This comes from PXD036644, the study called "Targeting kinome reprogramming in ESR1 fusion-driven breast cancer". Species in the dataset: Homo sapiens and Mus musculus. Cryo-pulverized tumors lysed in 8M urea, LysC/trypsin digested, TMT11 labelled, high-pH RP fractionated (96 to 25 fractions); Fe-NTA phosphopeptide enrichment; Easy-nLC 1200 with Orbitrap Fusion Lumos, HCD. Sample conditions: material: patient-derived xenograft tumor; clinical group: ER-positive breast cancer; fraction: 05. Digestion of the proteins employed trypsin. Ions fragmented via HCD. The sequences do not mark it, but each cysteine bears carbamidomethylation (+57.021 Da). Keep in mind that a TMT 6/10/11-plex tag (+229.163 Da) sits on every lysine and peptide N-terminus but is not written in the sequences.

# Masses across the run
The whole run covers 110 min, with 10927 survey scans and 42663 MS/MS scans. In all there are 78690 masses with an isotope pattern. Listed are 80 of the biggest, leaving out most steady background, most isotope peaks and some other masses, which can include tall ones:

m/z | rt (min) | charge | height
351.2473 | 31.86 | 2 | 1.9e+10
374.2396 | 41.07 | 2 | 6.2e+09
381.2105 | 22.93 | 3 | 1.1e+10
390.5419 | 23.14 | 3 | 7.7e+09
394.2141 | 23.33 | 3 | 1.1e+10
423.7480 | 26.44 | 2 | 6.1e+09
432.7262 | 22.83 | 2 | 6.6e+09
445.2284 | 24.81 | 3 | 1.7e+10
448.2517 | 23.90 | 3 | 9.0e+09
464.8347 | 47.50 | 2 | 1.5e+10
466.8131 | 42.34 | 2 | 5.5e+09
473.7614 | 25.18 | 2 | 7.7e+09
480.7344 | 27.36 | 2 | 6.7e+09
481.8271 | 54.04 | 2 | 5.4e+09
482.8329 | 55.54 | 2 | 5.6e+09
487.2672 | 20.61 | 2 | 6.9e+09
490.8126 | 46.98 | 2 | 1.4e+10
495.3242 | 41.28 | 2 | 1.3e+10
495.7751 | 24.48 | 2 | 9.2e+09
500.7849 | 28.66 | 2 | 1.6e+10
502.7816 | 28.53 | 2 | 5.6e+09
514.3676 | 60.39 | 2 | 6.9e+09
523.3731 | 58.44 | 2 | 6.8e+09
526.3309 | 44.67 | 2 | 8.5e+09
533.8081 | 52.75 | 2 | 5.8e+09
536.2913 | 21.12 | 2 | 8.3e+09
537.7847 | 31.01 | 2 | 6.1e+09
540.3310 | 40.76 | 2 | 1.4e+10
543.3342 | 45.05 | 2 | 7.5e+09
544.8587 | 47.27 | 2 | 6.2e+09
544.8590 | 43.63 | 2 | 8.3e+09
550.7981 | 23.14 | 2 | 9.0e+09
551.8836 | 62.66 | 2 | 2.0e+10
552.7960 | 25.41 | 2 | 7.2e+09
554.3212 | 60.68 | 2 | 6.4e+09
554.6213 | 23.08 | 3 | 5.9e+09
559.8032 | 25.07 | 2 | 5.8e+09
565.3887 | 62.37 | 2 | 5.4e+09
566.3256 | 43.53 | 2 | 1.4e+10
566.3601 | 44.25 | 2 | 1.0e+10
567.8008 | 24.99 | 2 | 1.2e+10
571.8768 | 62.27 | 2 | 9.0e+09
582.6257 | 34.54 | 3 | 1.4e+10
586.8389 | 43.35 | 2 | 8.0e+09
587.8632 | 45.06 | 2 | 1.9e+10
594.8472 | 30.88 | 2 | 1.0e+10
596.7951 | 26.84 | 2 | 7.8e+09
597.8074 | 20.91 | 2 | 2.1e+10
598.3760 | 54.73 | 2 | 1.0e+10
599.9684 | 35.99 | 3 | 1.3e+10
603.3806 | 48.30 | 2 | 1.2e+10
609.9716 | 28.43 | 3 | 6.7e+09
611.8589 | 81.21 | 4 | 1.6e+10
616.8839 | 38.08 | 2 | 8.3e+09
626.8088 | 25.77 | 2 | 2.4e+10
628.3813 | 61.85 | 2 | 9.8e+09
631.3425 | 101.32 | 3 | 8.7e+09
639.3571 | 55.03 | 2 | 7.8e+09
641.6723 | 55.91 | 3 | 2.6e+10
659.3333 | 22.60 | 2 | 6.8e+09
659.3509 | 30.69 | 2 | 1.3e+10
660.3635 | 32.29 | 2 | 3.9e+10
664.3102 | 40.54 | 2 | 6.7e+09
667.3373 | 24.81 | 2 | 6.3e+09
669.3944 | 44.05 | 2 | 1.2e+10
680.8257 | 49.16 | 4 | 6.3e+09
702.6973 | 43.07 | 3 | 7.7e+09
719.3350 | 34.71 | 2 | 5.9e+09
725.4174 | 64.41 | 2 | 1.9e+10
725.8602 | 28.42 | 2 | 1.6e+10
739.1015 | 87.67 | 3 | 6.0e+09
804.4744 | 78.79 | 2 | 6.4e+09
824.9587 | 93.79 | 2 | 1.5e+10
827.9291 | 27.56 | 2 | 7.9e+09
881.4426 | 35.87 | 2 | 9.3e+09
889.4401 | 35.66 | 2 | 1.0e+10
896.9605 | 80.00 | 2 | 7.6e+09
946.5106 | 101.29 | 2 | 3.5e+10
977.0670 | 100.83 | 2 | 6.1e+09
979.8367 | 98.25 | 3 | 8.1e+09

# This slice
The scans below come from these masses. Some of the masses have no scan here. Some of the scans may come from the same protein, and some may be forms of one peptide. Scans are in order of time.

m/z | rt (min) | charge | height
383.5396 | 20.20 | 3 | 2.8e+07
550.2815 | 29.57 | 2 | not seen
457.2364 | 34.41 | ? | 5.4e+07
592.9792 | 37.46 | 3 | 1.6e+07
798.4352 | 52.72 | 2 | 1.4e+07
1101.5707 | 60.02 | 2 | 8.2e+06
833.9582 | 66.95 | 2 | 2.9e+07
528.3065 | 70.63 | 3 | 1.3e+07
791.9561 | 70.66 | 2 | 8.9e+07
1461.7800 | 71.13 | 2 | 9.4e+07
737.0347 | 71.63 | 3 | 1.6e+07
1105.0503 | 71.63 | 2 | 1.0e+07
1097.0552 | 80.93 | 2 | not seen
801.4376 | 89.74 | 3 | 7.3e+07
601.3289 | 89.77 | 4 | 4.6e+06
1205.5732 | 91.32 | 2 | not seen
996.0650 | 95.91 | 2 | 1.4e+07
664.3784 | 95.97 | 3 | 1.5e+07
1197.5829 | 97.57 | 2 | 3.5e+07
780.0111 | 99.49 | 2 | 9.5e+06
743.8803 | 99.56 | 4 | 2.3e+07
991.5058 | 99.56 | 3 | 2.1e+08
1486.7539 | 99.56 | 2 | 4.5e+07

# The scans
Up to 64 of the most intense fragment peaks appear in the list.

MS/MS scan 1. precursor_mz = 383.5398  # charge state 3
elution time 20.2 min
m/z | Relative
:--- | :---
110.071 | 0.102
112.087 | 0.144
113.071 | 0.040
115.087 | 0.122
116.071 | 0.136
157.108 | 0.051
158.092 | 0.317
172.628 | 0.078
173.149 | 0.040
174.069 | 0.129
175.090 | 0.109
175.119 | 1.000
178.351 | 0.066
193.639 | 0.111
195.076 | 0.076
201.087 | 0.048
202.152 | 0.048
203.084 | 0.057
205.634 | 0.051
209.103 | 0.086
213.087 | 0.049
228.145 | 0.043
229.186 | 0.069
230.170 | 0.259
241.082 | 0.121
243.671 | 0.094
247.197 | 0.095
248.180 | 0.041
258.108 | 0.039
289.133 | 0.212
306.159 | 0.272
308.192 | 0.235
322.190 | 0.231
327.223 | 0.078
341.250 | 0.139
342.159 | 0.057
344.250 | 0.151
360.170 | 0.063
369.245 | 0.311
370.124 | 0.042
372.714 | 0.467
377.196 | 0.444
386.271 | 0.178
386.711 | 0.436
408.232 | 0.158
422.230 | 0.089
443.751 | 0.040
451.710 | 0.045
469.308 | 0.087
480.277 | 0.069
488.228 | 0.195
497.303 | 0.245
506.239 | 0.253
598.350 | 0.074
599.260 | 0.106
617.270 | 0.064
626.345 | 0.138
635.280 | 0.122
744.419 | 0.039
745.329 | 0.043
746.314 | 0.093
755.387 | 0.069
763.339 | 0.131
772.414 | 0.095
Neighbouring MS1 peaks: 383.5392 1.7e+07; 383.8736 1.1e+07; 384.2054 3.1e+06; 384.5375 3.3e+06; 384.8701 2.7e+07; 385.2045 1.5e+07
Peak identities: 175.119 -> y1; 306.159 -> y2; 377.196 -> y3; 506.239 -> y4; 635.280 -> y5; 763.339 -> y6; 386.271 -> b1; 193.639 -> b1 2+; 322.190 -> b3 2+; 772.414 -> b4; 386.711 -> b4 2+; 422.230 -> b5 2+; 157.108 -> y1-H2O; 158.092 -> y1-NH3; 289.133 -> y2-NH3; 360.170 -> y3-NH3; 488.228 -> y4-H2O; 617.270 -> y5-H2O; 745.329 -> y6-H2O; 746.314 -> y6-NH3; 497.303 -> b2-NH3; 626.345 -> b3-NH3; 755.387 -> b4-NH3; 744.419 -> a4; 175.090 -> internal-AM-CO; 201.087 -> internal-EA; 203.084 -> internal-AM; 258.108 -> internal-QE; 112.087 -> imm(R-NH3); 230.170 -> whole tag
Best match: RQEEAMR
Probability correct: 99%
Competing matches: nothing close

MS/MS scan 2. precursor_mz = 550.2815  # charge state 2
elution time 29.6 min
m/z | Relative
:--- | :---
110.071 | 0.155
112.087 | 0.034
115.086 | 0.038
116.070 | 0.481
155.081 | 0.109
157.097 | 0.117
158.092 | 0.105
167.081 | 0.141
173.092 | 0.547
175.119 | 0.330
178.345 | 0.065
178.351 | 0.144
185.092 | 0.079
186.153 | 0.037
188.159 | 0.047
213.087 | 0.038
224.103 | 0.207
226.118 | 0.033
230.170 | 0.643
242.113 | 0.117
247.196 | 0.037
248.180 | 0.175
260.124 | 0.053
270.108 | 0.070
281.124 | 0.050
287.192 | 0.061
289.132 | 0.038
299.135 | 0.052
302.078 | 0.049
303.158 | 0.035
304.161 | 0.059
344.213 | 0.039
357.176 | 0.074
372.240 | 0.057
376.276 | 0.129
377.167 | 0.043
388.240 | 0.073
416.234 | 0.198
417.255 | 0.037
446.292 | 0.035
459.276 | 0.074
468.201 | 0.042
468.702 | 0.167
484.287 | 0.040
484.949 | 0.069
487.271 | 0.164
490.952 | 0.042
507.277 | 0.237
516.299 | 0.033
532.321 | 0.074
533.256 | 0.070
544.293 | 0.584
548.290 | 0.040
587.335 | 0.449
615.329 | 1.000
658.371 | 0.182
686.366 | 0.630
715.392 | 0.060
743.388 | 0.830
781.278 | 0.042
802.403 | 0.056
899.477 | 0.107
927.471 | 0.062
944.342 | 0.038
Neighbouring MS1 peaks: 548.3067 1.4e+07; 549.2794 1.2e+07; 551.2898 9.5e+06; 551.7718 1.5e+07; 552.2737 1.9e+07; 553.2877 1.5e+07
Peak identities: 116.070 -> y1; 173.092 -> y2; 260.124 -> y3; 357.176 -> y4; 287.192 -> b1; 416.234 -> b2; 487.271 -> b3; 544.293 -> b4; 615.329 -> b5; 686.366 -> b6; 743.388 -> b7; 927.471 -> b9; 155.081 -> y2-H2O; 242.113 -> y3-H2O; 388.240 -> a2; 459.276 -> a3; 516.299 -> a4; 587.335 -> a5; 658.371 -> a6; 715.392 -> a7; 899.477 -> a9; 157.097 -> internal-PS-CO; 167.081 -> internal-PS-H2O; 185.092 -> internal-PS; 226.118 -> internal-AGP; 299.135 -> internal-GPSG; 230.170 -> whole tag
Best match: GEAGAAGPSGP
Probability correct: 99%
Competing matches: nothing close

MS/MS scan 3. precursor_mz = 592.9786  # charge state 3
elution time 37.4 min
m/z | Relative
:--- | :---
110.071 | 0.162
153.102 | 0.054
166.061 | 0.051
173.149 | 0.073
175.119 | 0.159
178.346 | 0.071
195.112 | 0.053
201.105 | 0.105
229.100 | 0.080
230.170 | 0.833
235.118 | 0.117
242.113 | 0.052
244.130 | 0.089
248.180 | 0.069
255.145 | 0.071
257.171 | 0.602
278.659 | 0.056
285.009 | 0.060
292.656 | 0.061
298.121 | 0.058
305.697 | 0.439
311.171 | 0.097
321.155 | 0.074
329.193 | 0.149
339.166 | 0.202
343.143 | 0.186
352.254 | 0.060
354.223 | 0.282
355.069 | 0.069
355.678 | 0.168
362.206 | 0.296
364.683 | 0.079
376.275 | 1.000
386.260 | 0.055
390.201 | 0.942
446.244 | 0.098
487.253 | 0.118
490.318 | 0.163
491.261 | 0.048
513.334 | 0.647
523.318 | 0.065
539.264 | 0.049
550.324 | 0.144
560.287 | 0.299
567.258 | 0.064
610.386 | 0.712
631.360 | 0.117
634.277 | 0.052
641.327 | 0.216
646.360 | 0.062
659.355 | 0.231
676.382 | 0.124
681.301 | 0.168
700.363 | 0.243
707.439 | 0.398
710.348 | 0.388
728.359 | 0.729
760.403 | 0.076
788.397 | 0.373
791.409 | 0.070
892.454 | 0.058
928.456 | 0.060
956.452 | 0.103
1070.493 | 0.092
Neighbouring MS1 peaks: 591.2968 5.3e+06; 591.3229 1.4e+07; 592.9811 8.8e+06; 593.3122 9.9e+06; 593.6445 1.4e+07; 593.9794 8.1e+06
Peak identities: 376.275 -> y1; 513.334 -> y2; 257.171 -> y2 2+; 610.386 -> y3; 305.697 -> y3 2+; 707.439 -> y4; 354.223 -> y4 2+; 390.201 -> b1; 487.253 -> b2; 641.327 -> b4; 728.359 -> b5; 956.452 -> b7; 1070.493 -> b8; 710.348 -> b5-H2O; 362.206 -> a1; 700.363 -> a5; 928.456 -> a7; 195.112 -> internal-PP; 201.105 -> internal-PM-CO; 229.100 -> internal-PM; 235.118 -> internal-PH; 242.113 -> internal-PGS; 339.166 -> internal-PPGS; 343.143 -> internal-PMN; 567.258 -> internal-PPGSPM; 110.071 -> imm(H); 230.170 -> whole tag
Best match: CPPGSPMNPPHK
Probability correct: 99%
Competing matches: nothing close

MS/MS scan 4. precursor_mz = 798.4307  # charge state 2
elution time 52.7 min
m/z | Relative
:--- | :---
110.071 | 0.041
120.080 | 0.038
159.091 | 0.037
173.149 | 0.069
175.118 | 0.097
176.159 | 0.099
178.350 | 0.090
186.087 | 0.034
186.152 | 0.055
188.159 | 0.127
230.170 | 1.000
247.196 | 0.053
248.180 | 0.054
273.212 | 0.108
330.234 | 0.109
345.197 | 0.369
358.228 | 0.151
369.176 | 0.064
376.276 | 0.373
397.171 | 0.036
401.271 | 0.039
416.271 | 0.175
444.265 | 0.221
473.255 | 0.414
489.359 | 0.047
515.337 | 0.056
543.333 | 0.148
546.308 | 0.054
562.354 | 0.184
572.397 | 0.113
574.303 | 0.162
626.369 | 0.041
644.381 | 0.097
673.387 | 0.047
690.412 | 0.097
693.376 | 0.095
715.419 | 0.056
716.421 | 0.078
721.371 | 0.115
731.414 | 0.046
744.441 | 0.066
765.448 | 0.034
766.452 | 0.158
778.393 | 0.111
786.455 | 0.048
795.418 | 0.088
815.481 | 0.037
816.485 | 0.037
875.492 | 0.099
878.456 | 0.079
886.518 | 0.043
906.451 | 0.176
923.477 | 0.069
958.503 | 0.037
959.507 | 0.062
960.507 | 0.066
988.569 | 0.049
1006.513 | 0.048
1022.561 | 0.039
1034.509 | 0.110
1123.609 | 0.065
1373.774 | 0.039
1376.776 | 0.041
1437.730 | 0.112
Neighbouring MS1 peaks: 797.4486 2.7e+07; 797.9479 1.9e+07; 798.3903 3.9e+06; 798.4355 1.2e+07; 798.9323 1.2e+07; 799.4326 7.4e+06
Peak identities: 376.276 -> y1; 562.354 -> y2; 690.412 -> y3; 875.492 -> y5; 1022.561 -> y6; 1123.609 -> y7; 358.228 -> b1; 473.255 -> b2; 574.303 -> b3; 721.371 -> b4; 778.393 -> b5; 906.451 -> b6; 1034.509 -> b7; 673.387 -> y3-NH3; 330.234 -> a1; 546.308 -> a3; 693.376 -> a4; 878.456 -> a6; 1006.513 -> a7; 120.080 -> imm(F); 159.091 -> imm(W); 230.170 -> whole tag
Best match: QDTFGQQWK
Probability correct: 99%
Competing matches: nothing close

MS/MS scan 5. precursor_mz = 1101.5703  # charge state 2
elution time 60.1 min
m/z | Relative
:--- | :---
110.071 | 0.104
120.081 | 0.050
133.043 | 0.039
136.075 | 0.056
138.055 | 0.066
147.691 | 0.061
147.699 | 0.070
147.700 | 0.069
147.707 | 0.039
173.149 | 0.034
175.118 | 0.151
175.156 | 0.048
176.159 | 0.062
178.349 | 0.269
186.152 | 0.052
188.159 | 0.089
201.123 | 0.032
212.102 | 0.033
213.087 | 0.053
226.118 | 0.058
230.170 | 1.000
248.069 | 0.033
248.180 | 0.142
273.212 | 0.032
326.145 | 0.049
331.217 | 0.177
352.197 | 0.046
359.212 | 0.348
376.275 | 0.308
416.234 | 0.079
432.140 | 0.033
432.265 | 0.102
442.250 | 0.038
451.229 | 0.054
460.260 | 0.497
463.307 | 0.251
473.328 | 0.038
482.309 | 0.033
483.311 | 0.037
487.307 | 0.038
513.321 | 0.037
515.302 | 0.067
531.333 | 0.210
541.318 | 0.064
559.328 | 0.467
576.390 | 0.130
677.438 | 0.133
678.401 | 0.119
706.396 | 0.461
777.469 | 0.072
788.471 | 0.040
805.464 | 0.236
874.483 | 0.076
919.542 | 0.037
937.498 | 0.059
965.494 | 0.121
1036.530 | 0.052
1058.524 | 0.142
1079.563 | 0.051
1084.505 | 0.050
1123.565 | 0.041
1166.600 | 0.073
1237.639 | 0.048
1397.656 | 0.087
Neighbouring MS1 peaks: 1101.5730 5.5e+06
Peak identities: 376.275 -> y1; 463.307 -> y2; 576.390 -> y3; 677.438 -> y4; 919.542 -> y6; 1079.563 -> y7; 1166.600 -> y8; 1237.639 -> y9; 359.212 -> b1; 460.260 -> b2; 559.328 -> b3; 706.396 -> b4; 805.464 -> b5; 965.494 -> b6; 1036.530 -> b7; 1123.565 -> b8; 788.471 -> y5-NH3; 442.250 -> b2-H2O; 541.318 -> b3-H2O; 331.217 -> a1; 432.265 -> a2; 531.333 -> a3; 678.401 -> a4; 777.469 -> a5; 937.498 -> a6; 201.123 -> internal-TV; 248.069 -> internal-SC; 120.081 -> imm(F); 133.043 -> imm(C(cam)); 230.170 -> whole tag
Best match: ETVFVCASCNQTLSK
Probability correct: 99%
Competing matches: nothing close

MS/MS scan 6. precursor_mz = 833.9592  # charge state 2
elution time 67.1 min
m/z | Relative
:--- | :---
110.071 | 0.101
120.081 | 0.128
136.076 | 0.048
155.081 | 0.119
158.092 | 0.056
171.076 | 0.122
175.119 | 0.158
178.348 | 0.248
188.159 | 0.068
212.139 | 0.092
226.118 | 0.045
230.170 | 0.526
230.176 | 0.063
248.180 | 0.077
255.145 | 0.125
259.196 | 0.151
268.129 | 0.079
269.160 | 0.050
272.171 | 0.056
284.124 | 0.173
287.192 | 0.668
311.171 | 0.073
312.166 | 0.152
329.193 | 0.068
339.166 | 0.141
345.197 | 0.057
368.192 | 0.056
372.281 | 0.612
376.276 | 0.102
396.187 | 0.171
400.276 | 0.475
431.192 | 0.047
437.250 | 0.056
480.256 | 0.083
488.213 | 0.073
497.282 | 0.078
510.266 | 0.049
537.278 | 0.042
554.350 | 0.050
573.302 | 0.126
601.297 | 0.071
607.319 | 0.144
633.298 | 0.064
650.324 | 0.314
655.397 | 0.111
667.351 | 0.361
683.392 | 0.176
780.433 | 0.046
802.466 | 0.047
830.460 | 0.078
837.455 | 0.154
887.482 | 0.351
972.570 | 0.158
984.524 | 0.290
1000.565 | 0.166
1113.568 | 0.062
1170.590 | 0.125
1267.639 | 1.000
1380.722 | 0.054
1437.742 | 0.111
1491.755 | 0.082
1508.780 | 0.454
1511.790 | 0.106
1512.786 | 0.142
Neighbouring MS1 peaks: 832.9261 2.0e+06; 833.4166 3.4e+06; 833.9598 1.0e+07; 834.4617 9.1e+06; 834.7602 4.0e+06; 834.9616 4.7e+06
Peak identities: 175.119 -> y1; 272.171 -> y2; 329.193 -> y3; 497.282 -> y5; 667.351 -> y7; 780.433 -> y8; 837.455 -> y9; 984.524 -> y10; 1113.568 -> y11; 1170.590 -> y12; 1267.639 -> y13; 1380.722 -> y14; 287.192 -> b1; 400.276 -> b2; 554.350 -> b4; 683.392 -> b5; 830.460 -> b6; 887.482 -> b7; 1000.565 -> b8; 158.092 -> y1-NH3; 255.145 -> y2-NH3; 312.166 -> y3-NH3; 480.256 -> y5-NH3; 537.278 -> y6-NH3; 650.324 -> y7-NH3; 259.196 -> a1; 372.281 -> a2; 655.397 -> a5; 802.466 -> a6; 972.570 -> a8; 155.081 -> internal-PG; 171.076 -> internal-P[Oxidation]G; 226.118 -> internal-GPA; 268.129 -> internal-P[Oxidation]GP; 284.124 -> internal-PGE; 339.166 -> internal-P[Oxidation]GPA; 396.187 -> internal-P[Oxidation]GPAG; 431.192 -> internal-PGEF; 488.213 -> internal-PGEFG; 601.297 -> internal-PGEFGL; 120.081 -> imm(F); 230.170 -> whole tag
Best match: GLPGEFGLP[Oxidation]GPAGPR
Probability correct: 75%
Competing matches: something else (prob. 25%)

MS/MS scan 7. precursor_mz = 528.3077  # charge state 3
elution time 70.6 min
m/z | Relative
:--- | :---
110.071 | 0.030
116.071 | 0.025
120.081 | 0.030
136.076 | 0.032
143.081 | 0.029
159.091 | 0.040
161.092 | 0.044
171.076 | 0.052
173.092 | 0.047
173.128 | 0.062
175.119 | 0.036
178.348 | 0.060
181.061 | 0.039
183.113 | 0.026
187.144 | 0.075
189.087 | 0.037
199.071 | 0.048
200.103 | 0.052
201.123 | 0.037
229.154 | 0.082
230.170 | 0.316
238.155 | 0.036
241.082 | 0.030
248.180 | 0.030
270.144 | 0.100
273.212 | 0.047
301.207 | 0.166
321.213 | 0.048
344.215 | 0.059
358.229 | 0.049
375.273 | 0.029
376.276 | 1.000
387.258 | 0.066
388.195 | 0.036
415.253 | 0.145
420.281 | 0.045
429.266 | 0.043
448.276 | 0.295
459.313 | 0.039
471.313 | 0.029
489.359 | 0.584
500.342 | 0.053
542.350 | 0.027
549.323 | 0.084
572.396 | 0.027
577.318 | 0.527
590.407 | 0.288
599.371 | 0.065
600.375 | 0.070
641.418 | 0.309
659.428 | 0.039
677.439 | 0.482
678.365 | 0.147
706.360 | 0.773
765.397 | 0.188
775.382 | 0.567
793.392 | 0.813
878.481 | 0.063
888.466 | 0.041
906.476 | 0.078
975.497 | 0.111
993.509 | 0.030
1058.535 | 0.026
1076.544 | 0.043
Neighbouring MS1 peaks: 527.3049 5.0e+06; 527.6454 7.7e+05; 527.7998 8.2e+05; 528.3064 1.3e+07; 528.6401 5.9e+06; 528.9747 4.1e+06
Peak identities: 376.276 -> y1; 489.359 -> y2; 590.407 -> y3; 677.439 -> y4; 301.207 -> b1; 448.276 -> b2; 577.318 -> b3; 706.360 -> b4; 793.392 -> b5; 906.476 -> b6; 993.509 -> b7; 572.396 -> y3-H2O; 659.428 -> y4-H2O; 775.382 -> b5-H2O; 888.466 -> b6-H2O; 975.497 -> b7-H2O; 1076.544 -> b8-H2O; 273.212 -> a1; 420.281 -> a2; 549.323 -> a3; 678.365 -> a4; 765.397 -> a5; 878.481 -> a6; 161.092 -> internal-ST-CO; 171.076 -> internal-ST-H2O; 173.128 -> internal-SL-CO; 183.113 -> internal-SL-H2O; 189.087 -> internal-ST; 201.123 -> internal-SL; 415.253 -> internal-LSTL; 120.081 -> imm(F); 230.170 -> whole tag
Best match: AFEESLSTLK
Probability correct: 99%
Competing matches: nothing close

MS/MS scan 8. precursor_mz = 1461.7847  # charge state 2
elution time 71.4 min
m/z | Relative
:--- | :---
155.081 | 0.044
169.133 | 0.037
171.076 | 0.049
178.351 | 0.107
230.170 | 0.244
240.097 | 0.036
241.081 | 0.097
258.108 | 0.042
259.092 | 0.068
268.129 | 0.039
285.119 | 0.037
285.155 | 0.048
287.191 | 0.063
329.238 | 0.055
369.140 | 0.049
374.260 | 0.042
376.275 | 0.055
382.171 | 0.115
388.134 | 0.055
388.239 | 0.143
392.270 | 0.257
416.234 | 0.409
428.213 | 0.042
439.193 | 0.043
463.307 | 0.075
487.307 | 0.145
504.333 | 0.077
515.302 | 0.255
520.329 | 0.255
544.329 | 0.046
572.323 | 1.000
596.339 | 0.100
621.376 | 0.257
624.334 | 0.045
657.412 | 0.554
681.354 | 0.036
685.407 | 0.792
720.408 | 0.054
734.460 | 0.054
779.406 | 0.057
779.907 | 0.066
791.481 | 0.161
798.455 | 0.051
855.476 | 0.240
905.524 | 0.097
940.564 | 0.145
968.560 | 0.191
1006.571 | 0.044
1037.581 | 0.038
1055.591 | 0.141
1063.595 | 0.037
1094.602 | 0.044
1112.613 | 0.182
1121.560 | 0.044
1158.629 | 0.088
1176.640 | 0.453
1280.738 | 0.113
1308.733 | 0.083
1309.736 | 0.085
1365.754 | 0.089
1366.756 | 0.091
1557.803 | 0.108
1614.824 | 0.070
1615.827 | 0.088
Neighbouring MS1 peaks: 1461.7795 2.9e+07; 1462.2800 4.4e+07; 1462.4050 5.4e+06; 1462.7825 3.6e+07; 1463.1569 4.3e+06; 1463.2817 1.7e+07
Peak identities: nothing assigned
Best match: no peptide assigned

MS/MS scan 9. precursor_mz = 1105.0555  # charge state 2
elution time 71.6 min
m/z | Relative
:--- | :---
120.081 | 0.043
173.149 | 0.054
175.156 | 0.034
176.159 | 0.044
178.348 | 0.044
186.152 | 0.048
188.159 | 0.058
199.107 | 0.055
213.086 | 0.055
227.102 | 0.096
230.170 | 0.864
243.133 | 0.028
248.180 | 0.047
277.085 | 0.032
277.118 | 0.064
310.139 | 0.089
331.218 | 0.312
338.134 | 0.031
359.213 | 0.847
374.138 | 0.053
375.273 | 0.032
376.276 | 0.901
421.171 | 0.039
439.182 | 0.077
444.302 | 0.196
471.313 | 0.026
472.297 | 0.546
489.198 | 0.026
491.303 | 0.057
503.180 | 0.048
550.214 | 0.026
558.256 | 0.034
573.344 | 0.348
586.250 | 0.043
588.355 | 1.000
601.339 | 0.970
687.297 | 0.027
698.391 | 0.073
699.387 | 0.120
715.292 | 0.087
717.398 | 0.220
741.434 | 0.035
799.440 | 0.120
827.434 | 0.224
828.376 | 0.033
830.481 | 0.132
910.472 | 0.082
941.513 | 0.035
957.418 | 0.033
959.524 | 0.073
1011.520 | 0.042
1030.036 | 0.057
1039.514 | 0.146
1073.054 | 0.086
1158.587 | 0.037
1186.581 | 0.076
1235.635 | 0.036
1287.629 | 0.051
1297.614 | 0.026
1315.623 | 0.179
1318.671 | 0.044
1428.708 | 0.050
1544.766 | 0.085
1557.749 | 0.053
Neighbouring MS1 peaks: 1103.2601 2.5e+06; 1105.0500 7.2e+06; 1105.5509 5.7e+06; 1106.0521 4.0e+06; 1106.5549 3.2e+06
Peak identities: 376.276 -> y1; 491.303 -> y2; 588.355 -> y3; 717.398 -> y4; 830.481 -> y5; 959.524 -> y6; 1235.635 -> y8; 359.213 -> b1; 472.297 -> b2; 601.339 -> b3; 698.391 -> b4; 827.434 -> b5; 699.387 -> y4-H2O; 941.513 -> y6-H2O; 1318.671 -> y9-CH4SO; 1544.766 -> y11-CH4SO; 910.472 -> b6-CH4SO; 1039.514 -> b7-CH4SO; 1186.581 -> b8-CH4SO; 1315.623 -> b9-CH4SO; 1428.708 -> b10-CH4SO; 1557.749 -> b11-CH4SO; 331.218 -> a1; 444.302 -> a2; 573.344 -> a3; 799.440 -> a5; 1073.054 -> precursor-CH4SO 2+; 199.107 -> internal-EP-CO; 213.086 -> internal-PD; 227.102 -> internal-EP; 243.133 -> internal-LE; 277.085 -> internal-EM[Oxidation]; 277.118 -> internal-EF; 374.138 -> internal-PEM[Oxidation]; 503.180 -> internal-EPEM[Oxidation]; 120.081 -> imm(F); 230.170 -> whole tag
Best match: ELEPEM[Oxidation]EFEIEPDK
Probability correct: 99%
Competing matches: nothing close

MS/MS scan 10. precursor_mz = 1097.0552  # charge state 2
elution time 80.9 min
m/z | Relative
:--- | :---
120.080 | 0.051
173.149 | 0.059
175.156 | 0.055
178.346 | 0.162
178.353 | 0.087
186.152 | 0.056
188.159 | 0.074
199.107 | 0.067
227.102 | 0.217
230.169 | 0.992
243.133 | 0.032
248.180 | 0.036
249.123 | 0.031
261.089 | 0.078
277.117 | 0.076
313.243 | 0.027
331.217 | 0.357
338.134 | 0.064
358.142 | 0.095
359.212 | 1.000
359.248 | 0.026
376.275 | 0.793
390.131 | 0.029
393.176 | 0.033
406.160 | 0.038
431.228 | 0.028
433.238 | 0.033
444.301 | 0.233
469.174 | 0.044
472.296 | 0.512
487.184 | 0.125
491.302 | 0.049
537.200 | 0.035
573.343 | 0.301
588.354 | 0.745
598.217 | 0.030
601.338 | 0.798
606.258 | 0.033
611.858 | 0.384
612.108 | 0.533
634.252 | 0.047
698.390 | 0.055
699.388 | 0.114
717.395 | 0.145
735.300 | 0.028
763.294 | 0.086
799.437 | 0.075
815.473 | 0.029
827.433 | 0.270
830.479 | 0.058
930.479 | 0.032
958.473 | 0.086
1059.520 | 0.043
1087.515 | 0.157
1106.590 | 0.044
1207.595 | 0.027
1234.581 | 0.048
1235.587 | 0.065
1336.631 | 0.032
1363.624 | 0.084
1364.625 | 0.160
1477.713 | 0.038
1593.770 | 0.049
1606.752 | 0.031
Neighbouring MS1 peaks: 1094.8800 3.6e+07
Against scan 9, the neutral mass is about 16.00 Da lighter. Shared peaks include that scan's b3, b4, b5, y1, y2, y3, y4 and y5.
Peak identities: 376.275 -> y1; 491.302 -> y2; 588.354 -> y3; 717.395 -> y4; 830.479 -> y5; 1106.590 -> y7; 359.212 -> b1; 472.296 -> b2; 601.338 -> b3; 698.390 -> b4; 827.433 -> b5; 958.473 -> b6; 1087.515 -> b7; 1234.581 -> b8; 1363.624 -> b9; 359.248 -> y1-NH3; 699.388 -> y4-H2O; 1477.713 -> y10-H2O; 331.217 -> a1; 444.301 -> a2; 573.343 -> a3; 799.437 -> a5; 930.479 -> a6; 1059.520 -> a7; 199.107 -> internal-EP-CO; 227.102 -> internal-EP; 243.133 -> internal-LE; 249.123 -> internal-EF-CO; 261.089 -> internal-EM; 277.117 -> internal-EF; 358.142 -> internal-PEM; 390.131 -> internal-EME; 406.160 -> internal-EFE; 487.184 -> internal-EPEM; 537.200 -> internal-EMEF; 634.252 -> internal-PEMEF; 763.294 -> internal-PEMEFE; 120.080 -> imm(F); 230.169 -> whole tag; 1235.587 -> b8 iso1
Best match: ELEPEMEFEIEPDK
Probability correct: 99%
Competing matches: nothing close

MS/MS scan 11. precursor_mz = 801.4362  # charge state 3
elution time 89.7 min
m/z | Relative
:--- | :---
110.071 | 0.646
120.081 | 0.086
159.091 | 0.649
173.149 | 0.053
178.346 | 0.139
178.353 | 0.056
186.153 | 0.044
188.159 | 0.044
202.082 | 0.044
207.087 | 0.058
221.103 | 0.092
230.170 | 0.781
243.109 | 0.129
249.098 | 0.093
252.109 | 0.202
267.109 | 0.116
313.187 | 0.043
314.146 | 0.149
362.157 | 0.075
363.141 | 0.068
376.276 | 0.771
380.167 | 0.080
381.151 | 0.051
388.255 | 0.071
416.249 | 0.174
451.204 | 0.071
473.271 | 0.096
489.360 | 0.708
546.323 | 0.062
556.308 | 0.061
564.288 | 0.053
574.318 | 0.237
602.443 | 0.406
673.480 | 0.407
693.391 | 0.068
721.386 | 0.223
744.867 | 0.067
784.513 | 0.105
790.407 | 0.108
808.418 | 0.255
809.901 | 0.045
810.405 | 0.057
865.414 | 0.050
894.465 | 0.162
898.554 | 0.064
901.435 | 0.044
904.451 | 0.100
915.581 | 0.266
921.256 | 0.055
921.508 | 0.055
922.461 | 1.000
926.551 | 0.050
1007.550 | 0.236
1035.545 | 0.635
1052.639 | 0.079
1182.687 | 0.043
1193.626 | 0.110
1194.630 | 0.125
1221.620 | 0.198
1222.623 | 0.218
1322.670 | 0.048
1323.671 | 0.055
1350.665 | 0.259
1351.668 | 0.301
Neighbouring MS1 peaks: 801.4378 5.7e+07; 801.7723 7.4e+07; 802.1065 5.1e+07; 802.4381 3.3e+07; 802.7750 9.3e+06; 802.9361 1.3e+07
Peak identities: 376.276 -> y1; 489.360 -> y2; 602.443 -> y3; 673.480 -> y4; 915.581 -> y6; 1052.639 -> y7; 416.249 -> b1; 473.271 -> b2; 574.318 -> b3; 721.386 -> b4; 808.418 -> b5; 922.461 -> b6; 1035.545 -> b7; 1221.620 -> b8; 1350.665 -> b9; 865.414 -> b12 2+; 784.513 -> y5-NH3; 898.554 -> y6-NH3; 556.308 -> b3-H2O; 790.407 -> b5-H2O; 904.451 -> b6-H2O; 388.255 -> a1; 546.323 -> a3; 693.391 -> a4; 894.465 -> a6; 1007.550 -> a7; 1193.626 -> a8; 1322.670 -> a9; 202.082 -> internal-SN; 243.109 -> internal-NQ; 249.098 -> internal-EH-H2O; 252.109 -> internal-HN; 267.109 -> internal-EH; 313.187 -> internal-QAI; 314.146 -> internal-NQA; 363.141 -> internal-EHN-H2O; 380.167 -> internal-HNQ; 381.151 -> internal-EHN; 451.204 -> internal-HNQA; 110.071 -> imm(H); 120.081 -> imm(F); 159.091 -> imm(W); 230.170 -> whole tag; 1194.630 -> a8 iso1; 1222.623 -> b8 iso1; 1323.671 -> a9 iso1; 1351.668 -> b9 iso1
Best match: WGTFSNLWEHNQAIIK
Probability correct: 99%
Competing matches: nothing close

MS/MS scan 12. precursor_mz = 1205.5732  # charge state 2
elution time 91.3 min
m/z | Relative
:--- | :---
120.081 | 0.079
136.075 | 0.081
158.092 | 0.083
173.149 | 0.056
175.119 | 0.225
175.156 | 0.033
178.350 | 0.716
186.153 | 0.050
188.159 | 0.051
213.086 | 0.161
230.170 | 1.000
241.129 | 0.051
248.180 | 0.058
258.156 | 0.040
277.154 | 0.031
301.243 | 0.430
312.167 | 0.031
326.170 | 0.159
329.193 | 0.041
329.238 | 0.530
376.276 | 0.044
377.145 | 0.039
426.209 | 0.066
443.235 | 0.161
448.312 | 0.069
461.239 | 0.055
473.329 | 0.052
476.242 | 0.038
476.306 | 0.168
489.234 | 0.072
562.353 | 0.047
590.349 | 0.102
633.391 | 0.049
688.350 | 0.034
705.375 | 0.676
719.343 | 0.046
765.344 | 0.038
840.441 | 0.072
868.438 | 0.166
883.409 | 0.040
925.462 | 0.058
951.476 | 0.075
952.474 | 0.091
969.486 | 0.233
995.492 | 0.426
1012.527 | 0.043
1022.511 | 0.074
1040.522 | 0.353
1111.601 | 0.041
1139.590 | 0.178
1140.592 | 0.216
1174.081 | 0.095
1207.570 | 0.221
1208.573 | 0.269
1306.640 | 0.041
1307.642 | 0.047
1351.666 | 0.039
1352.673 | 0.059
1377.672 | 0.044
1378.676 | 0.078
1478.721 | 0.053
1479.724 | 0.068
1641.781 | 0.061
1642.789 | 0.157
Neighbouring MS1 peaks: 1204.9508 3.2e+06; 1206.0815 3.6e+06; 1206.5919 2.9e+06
Peak identities: 175.119 -> y1; 329.238 -> b1; 476.306 -> b2; 590.349 -> b3; 705.375 -> b4; 868.438 -> b5; 969.486 -> b6; 1040.522 -> b7; 1139.590 -> b8; 1351.666 -> b10; 158.092 -> y1-NH3; 258.156 -> y2-CH4SO; 329.193 -> y3-CH4SO; 443.235 -> y4-CH4SO; 719.343 -> y6-CH4SO; 995.492 -> y8-CH4SO; 1207.570 -> y10-CH4SO; 1306.640 -> y11-CH4SO; 1377.672 -> y12-CH4SO; 1478.721 -> y13-CH4SO; 1641.781 -> y14-CH4SO; 688.350 -> b4-NH3; 951.476 -> b6-H2O; 1022.511 -> b7-H2O; 301.243 -> a1; 448.312 -> a2; 562.353 -> a3; 840.441 -> a5; 1012.527 -> a7; 1111.601 -> a8; 213.086 -> internal-PD; 277.154 -> internal-LY; 326.170 -> internal-PDL; 377.145 -> internal-FND; 489.234 -> internal-PDLY; 765.344 -> internal-PDLYFE; 120.081 -> imm(F); 136.075 -> imm(Y); 230.170 -> whole tag; 1140.592 -> b8 iso1; 1208.573 -> y10-CH4SO iso1; 1307.642 -> y11-CH4SO iso1; 1352.673 -> b10 iso1; 1479.724 -> y13-CH4SO iso1
Best match: VFNDYTAVPDLYFENAM[Oxidation]R
Probability correct: 90%
Competing matches: nothing close

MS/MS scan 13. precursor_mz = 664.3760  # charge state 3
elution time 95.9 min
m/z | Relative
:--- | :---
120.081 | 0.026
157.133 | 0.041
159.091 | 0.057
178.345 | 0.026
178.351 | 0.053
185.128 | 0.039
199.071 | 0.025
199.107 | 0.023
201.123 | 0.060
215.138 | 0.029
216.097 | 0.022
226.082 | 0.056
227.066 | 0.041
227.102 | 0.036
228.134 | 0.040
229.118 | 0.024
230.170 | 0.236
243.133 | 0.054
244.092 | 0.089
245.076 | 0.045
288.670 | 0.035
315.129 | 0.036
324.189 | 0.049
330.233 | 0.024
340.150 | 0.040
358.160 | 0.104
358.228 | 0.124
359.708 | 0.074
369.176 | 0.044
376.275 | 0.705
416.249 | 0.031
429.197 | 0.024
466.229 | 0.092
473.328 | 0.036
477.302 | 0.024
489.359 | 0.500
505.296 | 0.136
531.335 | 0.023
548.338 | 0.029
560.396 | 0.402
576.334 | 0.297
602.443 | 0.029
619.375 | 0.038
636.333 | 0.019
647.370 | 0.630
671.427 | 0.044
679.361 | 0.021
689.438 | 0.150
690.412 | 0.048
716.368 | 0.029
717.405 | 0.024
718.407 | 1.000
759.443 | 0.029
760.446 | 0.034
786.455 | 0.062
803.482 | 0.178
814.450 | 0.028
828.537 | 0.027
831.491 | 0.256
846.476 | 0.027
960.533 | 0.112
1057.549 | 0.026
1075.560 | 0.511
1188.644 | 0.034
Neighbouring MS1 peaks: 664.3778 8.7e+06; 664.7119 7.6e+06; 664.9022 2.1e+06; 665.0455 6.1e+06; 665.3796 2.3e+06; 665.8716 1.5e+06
Peak identities: 376.275 -> y1; 489.359 -> y2; 560.396 -> y3; 689.438 -> y4; 803.482 -> y5; 358.228 -> b1; 505.296 -> b2; 576.334 -> b3; 647.370 -> b4; 718.407 -> b5; 831.491 -> b6; 960.533 -> b7; 1075.560 -> b8; 1188.644 -> b9; 671.427 -> y4-H2O; 786.455 -> y5-NH3; 1057.549 -> b8-H2O; 330.233 -> a1; 477.302 -> a2; 548.338 -> a3; 619.375 -> a4; 690.412 -> a5; 157.133 -> internal-AL-CO; 185.128 -> internal-AL; 201.123 -> internal-DL-CO; 215.138 -> internal-LE-CO; 216.097 -> internal-NE-CO; 226.082 -> internal-NE-H2O; 227.066 -> internal-ED-H2O; 228.134 -> internal-LN; 229.118 -> internal-DL; 243.133 -> internal-LE; 244.092 -> internal-NE; 245.076 -> internal-ED; 315.129 -> internal-NEA; 340.150 -> internal-LED-H2O; 358.160 -> internal-LED; 429.197 -> internal-ALED; 120.081 -> imm(F); 230.170 -> whole tag
Best match: QFAAALEDLNEAIK
Probability correct: 99%
Competing matches: nothing close

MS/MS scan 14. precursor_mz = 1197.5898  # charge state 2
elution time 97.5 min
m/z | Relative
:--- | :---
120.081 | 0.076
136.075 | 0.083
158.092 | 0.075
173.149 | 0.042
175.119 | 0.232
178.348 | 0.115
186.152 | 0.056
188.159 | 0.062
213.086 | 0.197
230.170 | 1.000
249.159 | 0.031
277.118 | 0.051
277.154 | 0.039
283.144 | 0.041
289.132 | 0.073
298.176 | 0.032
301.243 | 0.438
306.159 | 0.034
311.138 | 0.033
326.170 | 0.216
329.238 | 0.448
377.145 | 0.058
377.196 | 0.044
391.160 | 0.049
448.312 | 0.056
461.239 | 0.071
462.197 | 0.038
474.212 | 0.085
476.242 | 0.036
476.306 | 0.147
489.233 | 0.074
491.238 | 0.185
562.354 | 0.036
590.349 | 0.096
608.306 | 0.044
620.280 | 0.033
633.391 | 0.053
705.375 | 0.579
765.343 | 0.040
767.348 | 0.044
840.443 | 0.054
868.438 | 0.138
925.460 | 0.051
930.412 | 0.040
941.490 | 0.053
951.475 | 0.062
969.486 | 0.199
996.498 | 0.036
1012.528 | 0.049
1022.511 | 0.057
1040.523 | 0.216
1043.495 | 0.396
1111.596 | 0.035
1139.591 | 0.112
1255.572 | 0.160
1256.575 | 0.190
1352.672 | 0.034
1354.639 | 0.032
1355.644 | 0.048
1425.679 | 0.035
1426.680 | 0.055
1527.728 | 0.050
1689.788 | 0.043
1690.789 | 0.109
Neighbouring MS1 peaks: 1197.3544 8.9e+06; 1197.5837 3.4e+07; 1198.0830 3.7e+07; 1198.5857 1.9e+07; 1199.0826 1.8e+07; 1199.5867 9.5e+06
Compared with scan 12, this peptide measures about 15.97 Da lighter. Recurring here: scan 12's b2, b3, b4, b5, b6, b7, b8 and y1.
Peak identities: 175.119 -> y1; 306.159 -> y2; 377.196 -> y3; 491.238 -> y4; 620.280 -> y5; 767.348 -> y6; 930.412 -> y7; 1043.495 -> y8; 1255.572 -> y10; 1354.639 -> y11; 1425.679 -> y12; 1689.788 -> y14; 329.238 -> b1; 476.306 -> b2; 590.349 -> b3; 705.375 -> b4; 868.438 -> b5; 969.486 -> b6; 1040.523 -> b7; 1139.591 -> b8; 158.092 -> y1-NH3; 289.132 -> y2-NH3; 474.212 -> y4-NH3; 951.475 -> b6-H2O; 1022.511 -> b7-H2O; 301.243 -> a1; 448.312 -> a2; 562.354 -> a3; 840.443 -> a5; 941.490 -> a6; 1012.528 -> a7; 1111.596 -> a8; 213.086 -> internal-PD; 249.159 -> internal-LY-CO; 277.118 -> internal-FE; 277.154 -> internal-LY; 283.144 -> internal-YF-CO; 311.138 -> internal-YF; 326.170 -> internal-PDL; 377.145 -> internal-FND; 391.160 -> internal-FEN; 462.197 -> internal-FENA; 489.233 -> internal-PDLY; 765.343 -> internal-PDLYFE; 120.081 -> imm(F); 136.075 -> imm(Y); 230.170 -> whole tag; 1256.575 -> y10 iso1; 1355.644 -> y11 iso1; 1426.680 -> y12 iso1
Best match: VFNDYTAVPDLYFENAMR
Probability correct: 90%
Competing matches: nothing close

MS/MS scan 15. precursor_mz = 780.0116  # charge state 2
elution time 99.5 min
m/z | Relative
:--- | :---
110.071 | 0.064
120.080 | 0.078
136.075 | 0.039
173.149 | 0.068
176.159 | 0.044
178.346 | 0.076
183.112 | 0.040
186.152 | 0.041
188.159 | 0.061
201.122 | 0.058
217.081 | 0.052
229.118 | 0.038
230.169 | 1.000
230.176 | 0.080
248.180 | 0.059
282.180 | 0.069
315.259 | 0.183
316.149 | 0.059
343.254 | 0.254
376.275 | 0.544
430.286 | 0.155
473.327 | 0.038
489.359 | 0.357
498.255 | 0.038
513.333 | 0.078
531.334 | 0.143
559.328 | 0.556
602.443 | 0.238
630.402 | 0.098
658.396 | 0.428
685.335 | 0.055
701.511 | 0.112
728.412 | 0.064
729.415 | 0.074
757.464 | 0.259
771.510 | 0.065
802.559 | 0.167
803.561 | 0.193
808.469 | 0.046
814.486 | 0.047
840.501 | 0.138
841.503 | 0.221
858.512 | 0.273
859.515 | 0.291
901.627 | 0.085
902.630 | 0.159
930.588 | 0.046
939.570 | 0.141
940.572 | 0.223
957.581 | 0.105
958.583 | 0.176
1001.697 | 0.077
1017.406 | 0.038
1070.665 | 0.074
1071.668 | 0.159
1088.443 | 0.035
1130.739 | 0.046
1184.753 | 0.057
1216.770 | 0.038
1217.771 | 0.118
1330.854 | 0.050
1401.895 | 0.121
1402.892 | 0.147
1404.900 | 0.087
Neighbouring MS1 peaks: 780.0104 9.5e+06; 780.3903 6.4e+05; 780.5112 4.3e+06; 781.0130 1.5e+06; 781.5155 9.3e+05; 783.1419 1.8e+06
Peak identities: 376.275 -> y1; 489.359 -> y2; 602.443 -> y3; 701.511 -> y4; 802.559 -> y5; 901.627 -> y6; 1216.770 -> y9; 343.254 -> b1; 430.286 -> b2; 559.328 -> b3; 658.396 -> b4; 757.464 -> b5; 858.512 -> b6; 957.581 -> b7; 1070.665 -> b8; 840.501 -> b6-H2O; 939.570 -> b7-H2O; 315.259 -> a1; 531.334 -> a3; 630.402 -> a4; 183.112 -> internal-VT-H2O; 201.122 -> internal-VT; 217.081 -> internal-SE; 229.118 -> internal-EV; 316.149 -> internal-SEV; 230.169 -> whole tag; 859.515 -> b6 iso1
Best match: LSEVVTVILK
Probability correct: 99%
Competing matches: nothing close

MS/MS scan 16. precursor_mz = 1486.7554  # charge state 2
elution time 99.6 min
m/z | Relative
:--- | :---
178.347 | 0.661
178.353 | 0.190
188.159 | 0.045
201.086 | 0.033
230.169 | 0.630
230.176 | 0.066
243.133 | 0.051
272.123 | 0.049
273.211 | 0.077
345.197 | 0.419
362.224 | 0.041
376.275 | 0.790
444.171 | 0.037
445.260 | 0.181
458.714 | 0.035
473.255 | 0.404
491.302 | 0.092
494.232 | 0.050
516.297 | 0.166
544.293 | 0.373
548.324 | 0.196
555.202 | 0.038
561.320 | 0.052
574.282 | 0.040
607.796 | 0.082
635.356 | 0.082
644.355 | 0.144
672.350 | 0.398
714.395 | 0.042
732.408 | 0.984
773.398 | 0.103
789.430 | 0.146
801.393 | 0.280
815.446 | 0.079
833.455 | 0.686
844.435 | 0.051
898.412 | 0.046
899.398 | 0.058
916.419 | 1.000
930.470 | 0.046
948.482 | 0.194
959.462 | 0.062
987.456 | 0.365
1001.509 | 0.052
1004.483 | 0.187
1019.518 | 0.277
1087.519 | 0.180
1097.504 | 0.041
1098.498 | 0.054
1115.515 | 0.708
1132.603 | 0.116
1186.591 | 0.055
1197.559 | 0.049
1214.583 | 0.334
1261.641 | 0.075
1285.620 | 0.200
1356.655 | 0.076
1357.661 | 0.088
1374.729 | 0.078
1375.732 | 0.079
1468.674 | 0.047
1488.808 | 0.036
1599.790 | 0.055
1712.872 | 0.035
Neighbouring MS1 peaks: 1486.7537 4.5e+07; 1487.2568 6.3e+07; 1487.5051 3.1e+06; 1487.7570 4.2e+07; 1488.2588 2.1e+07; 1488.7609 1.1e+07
Peak identities: 376.275 -> y1; 491.302 -> y2; 548.324 -> y3; 635.356 -> y4; 732.408 -> y5; 833.455 -> y6; 948.482 -> y7; 1019.518 -> y8; 1132.603 -> y9; 1261.641 -> y10; 1374.729 -> y11; 345.197 -> b1; 473.255 -> b2; 544.293 -> b3; 672.350 -> b4; 801.393 -> b5; 916.419 -> b6; 987.456 -> b7; 1115.515 -> b8; 1214.583 -> b9; 1285.620 -> b10; 1356.655 -> b11; 714.395 -> y5-H2O; 815.446 -> y6-H2O; 930.470 -> y7-H2O; 1001.509 -> y8-H2O; 898.412 -> b6-H2O; 899.398 -> b6-NH3; 1097.504 -> b8-H2O; 1098.498 -> b8-NH3; 1197.559 -> b9-NH3; 1468.674 -> b12-NH3; 445.260 -> a2; 516.297 -> a3; 644.355 -> a4; 773.398 -> a5; 959.462 -> a7; 1087.519 -> a8; 1186.591 -> a9; 201.086 -> internal-AE; 243.133 -> internal-EI; 272.123 -> internal-AAE; 444.171 -> internal-AQED; 230.169 -> whole tag; 1357.661 -> b11 iso1; 1375.732 -> y11 iso1
Best match: DQAQEDAQVAAEILEIADTPSGDK
Probability correct: 99%
Competing matches: nothing close

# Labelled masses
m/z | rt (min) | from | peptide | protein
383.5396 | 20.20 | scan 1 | RQEEAMR | TANC2
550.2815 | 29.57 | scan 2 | GEAGAAGPSGP | Col1a2
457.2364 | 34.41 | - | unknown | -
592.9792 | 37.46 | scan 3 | CPPGSPMNPPHK | ECE1
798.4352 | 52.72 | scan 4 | QDTFGQQWK | SYNCRIP
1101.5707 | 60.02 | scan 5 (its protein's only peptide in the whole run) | ETVFVCASCNQTLSK | ZFYVE27 (rests on one peptide)
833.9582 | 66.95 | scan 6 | GLPGEFGLP[Oxidation]GPAGPR (uncertain) | Col1a2, if the peptide is right
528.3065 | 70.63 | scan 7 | AFEESLSTLK | ECE1
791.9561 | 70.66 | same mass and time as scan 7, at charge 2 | AFEESLSTLK | ECE1
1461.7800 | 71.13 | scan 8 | unknown | -
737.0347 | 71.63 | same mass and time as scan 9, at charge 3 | ELEPEM[Oxidation]EFEIEPDK | PNN
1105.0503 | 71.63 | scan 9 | ELEPEM[Oxidation]EFEIEPDK | PNN
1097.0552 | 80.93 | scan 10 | ELEPEMEFEIEPDK | PNN
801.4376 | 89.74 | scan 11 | WGTFSNLWEHNQAIIK | ECE1
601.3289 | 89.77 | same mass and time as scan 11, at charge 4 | WGTFSNLWEHNQAIIK | ECE1
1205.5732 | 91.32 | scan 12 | VFNDYTAVPDLYFENAM[Oxidation]R | ECE1
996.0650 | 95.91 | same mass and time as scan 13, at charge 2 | QFAAALEDLNEAIK | TANC2
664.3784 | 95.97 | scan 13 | QFAAALEDLNEAIK | TANC2
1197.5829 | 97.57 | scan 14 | VFNDYTAVPDLYFENAMR | ECE1
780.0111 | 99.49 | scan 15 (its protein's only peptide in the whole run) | LSEVVTVILK | Tbcd (rests on one peptide)
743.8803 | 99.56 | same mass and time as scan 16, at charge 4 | DQAQEDAQVAAEILEIADTPSGDK | Anxa6
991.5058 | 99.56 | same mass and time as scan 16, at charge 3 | DQAQEDAQVAAEILEIADTPSGDK | Anxa6
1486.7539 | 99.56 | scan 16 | DQAQEDAQVAAEILEIADTPSGDK | Anxa6

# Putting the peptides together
- Scans 1 and 13: 2 peptides of Protein TANC2 (TANC2, Q9HCD6). These scans cover residues 440-446 and 1340-1353 of its 1990 residues.
- Scans 3, 7, 11, 12 and 14: 4 peptides of Endothelin-converting enzyme 1 (ECE1, P42892). These scans cover residues 146-161, 474-483, 519-536 and 755-766 of its 770 residues.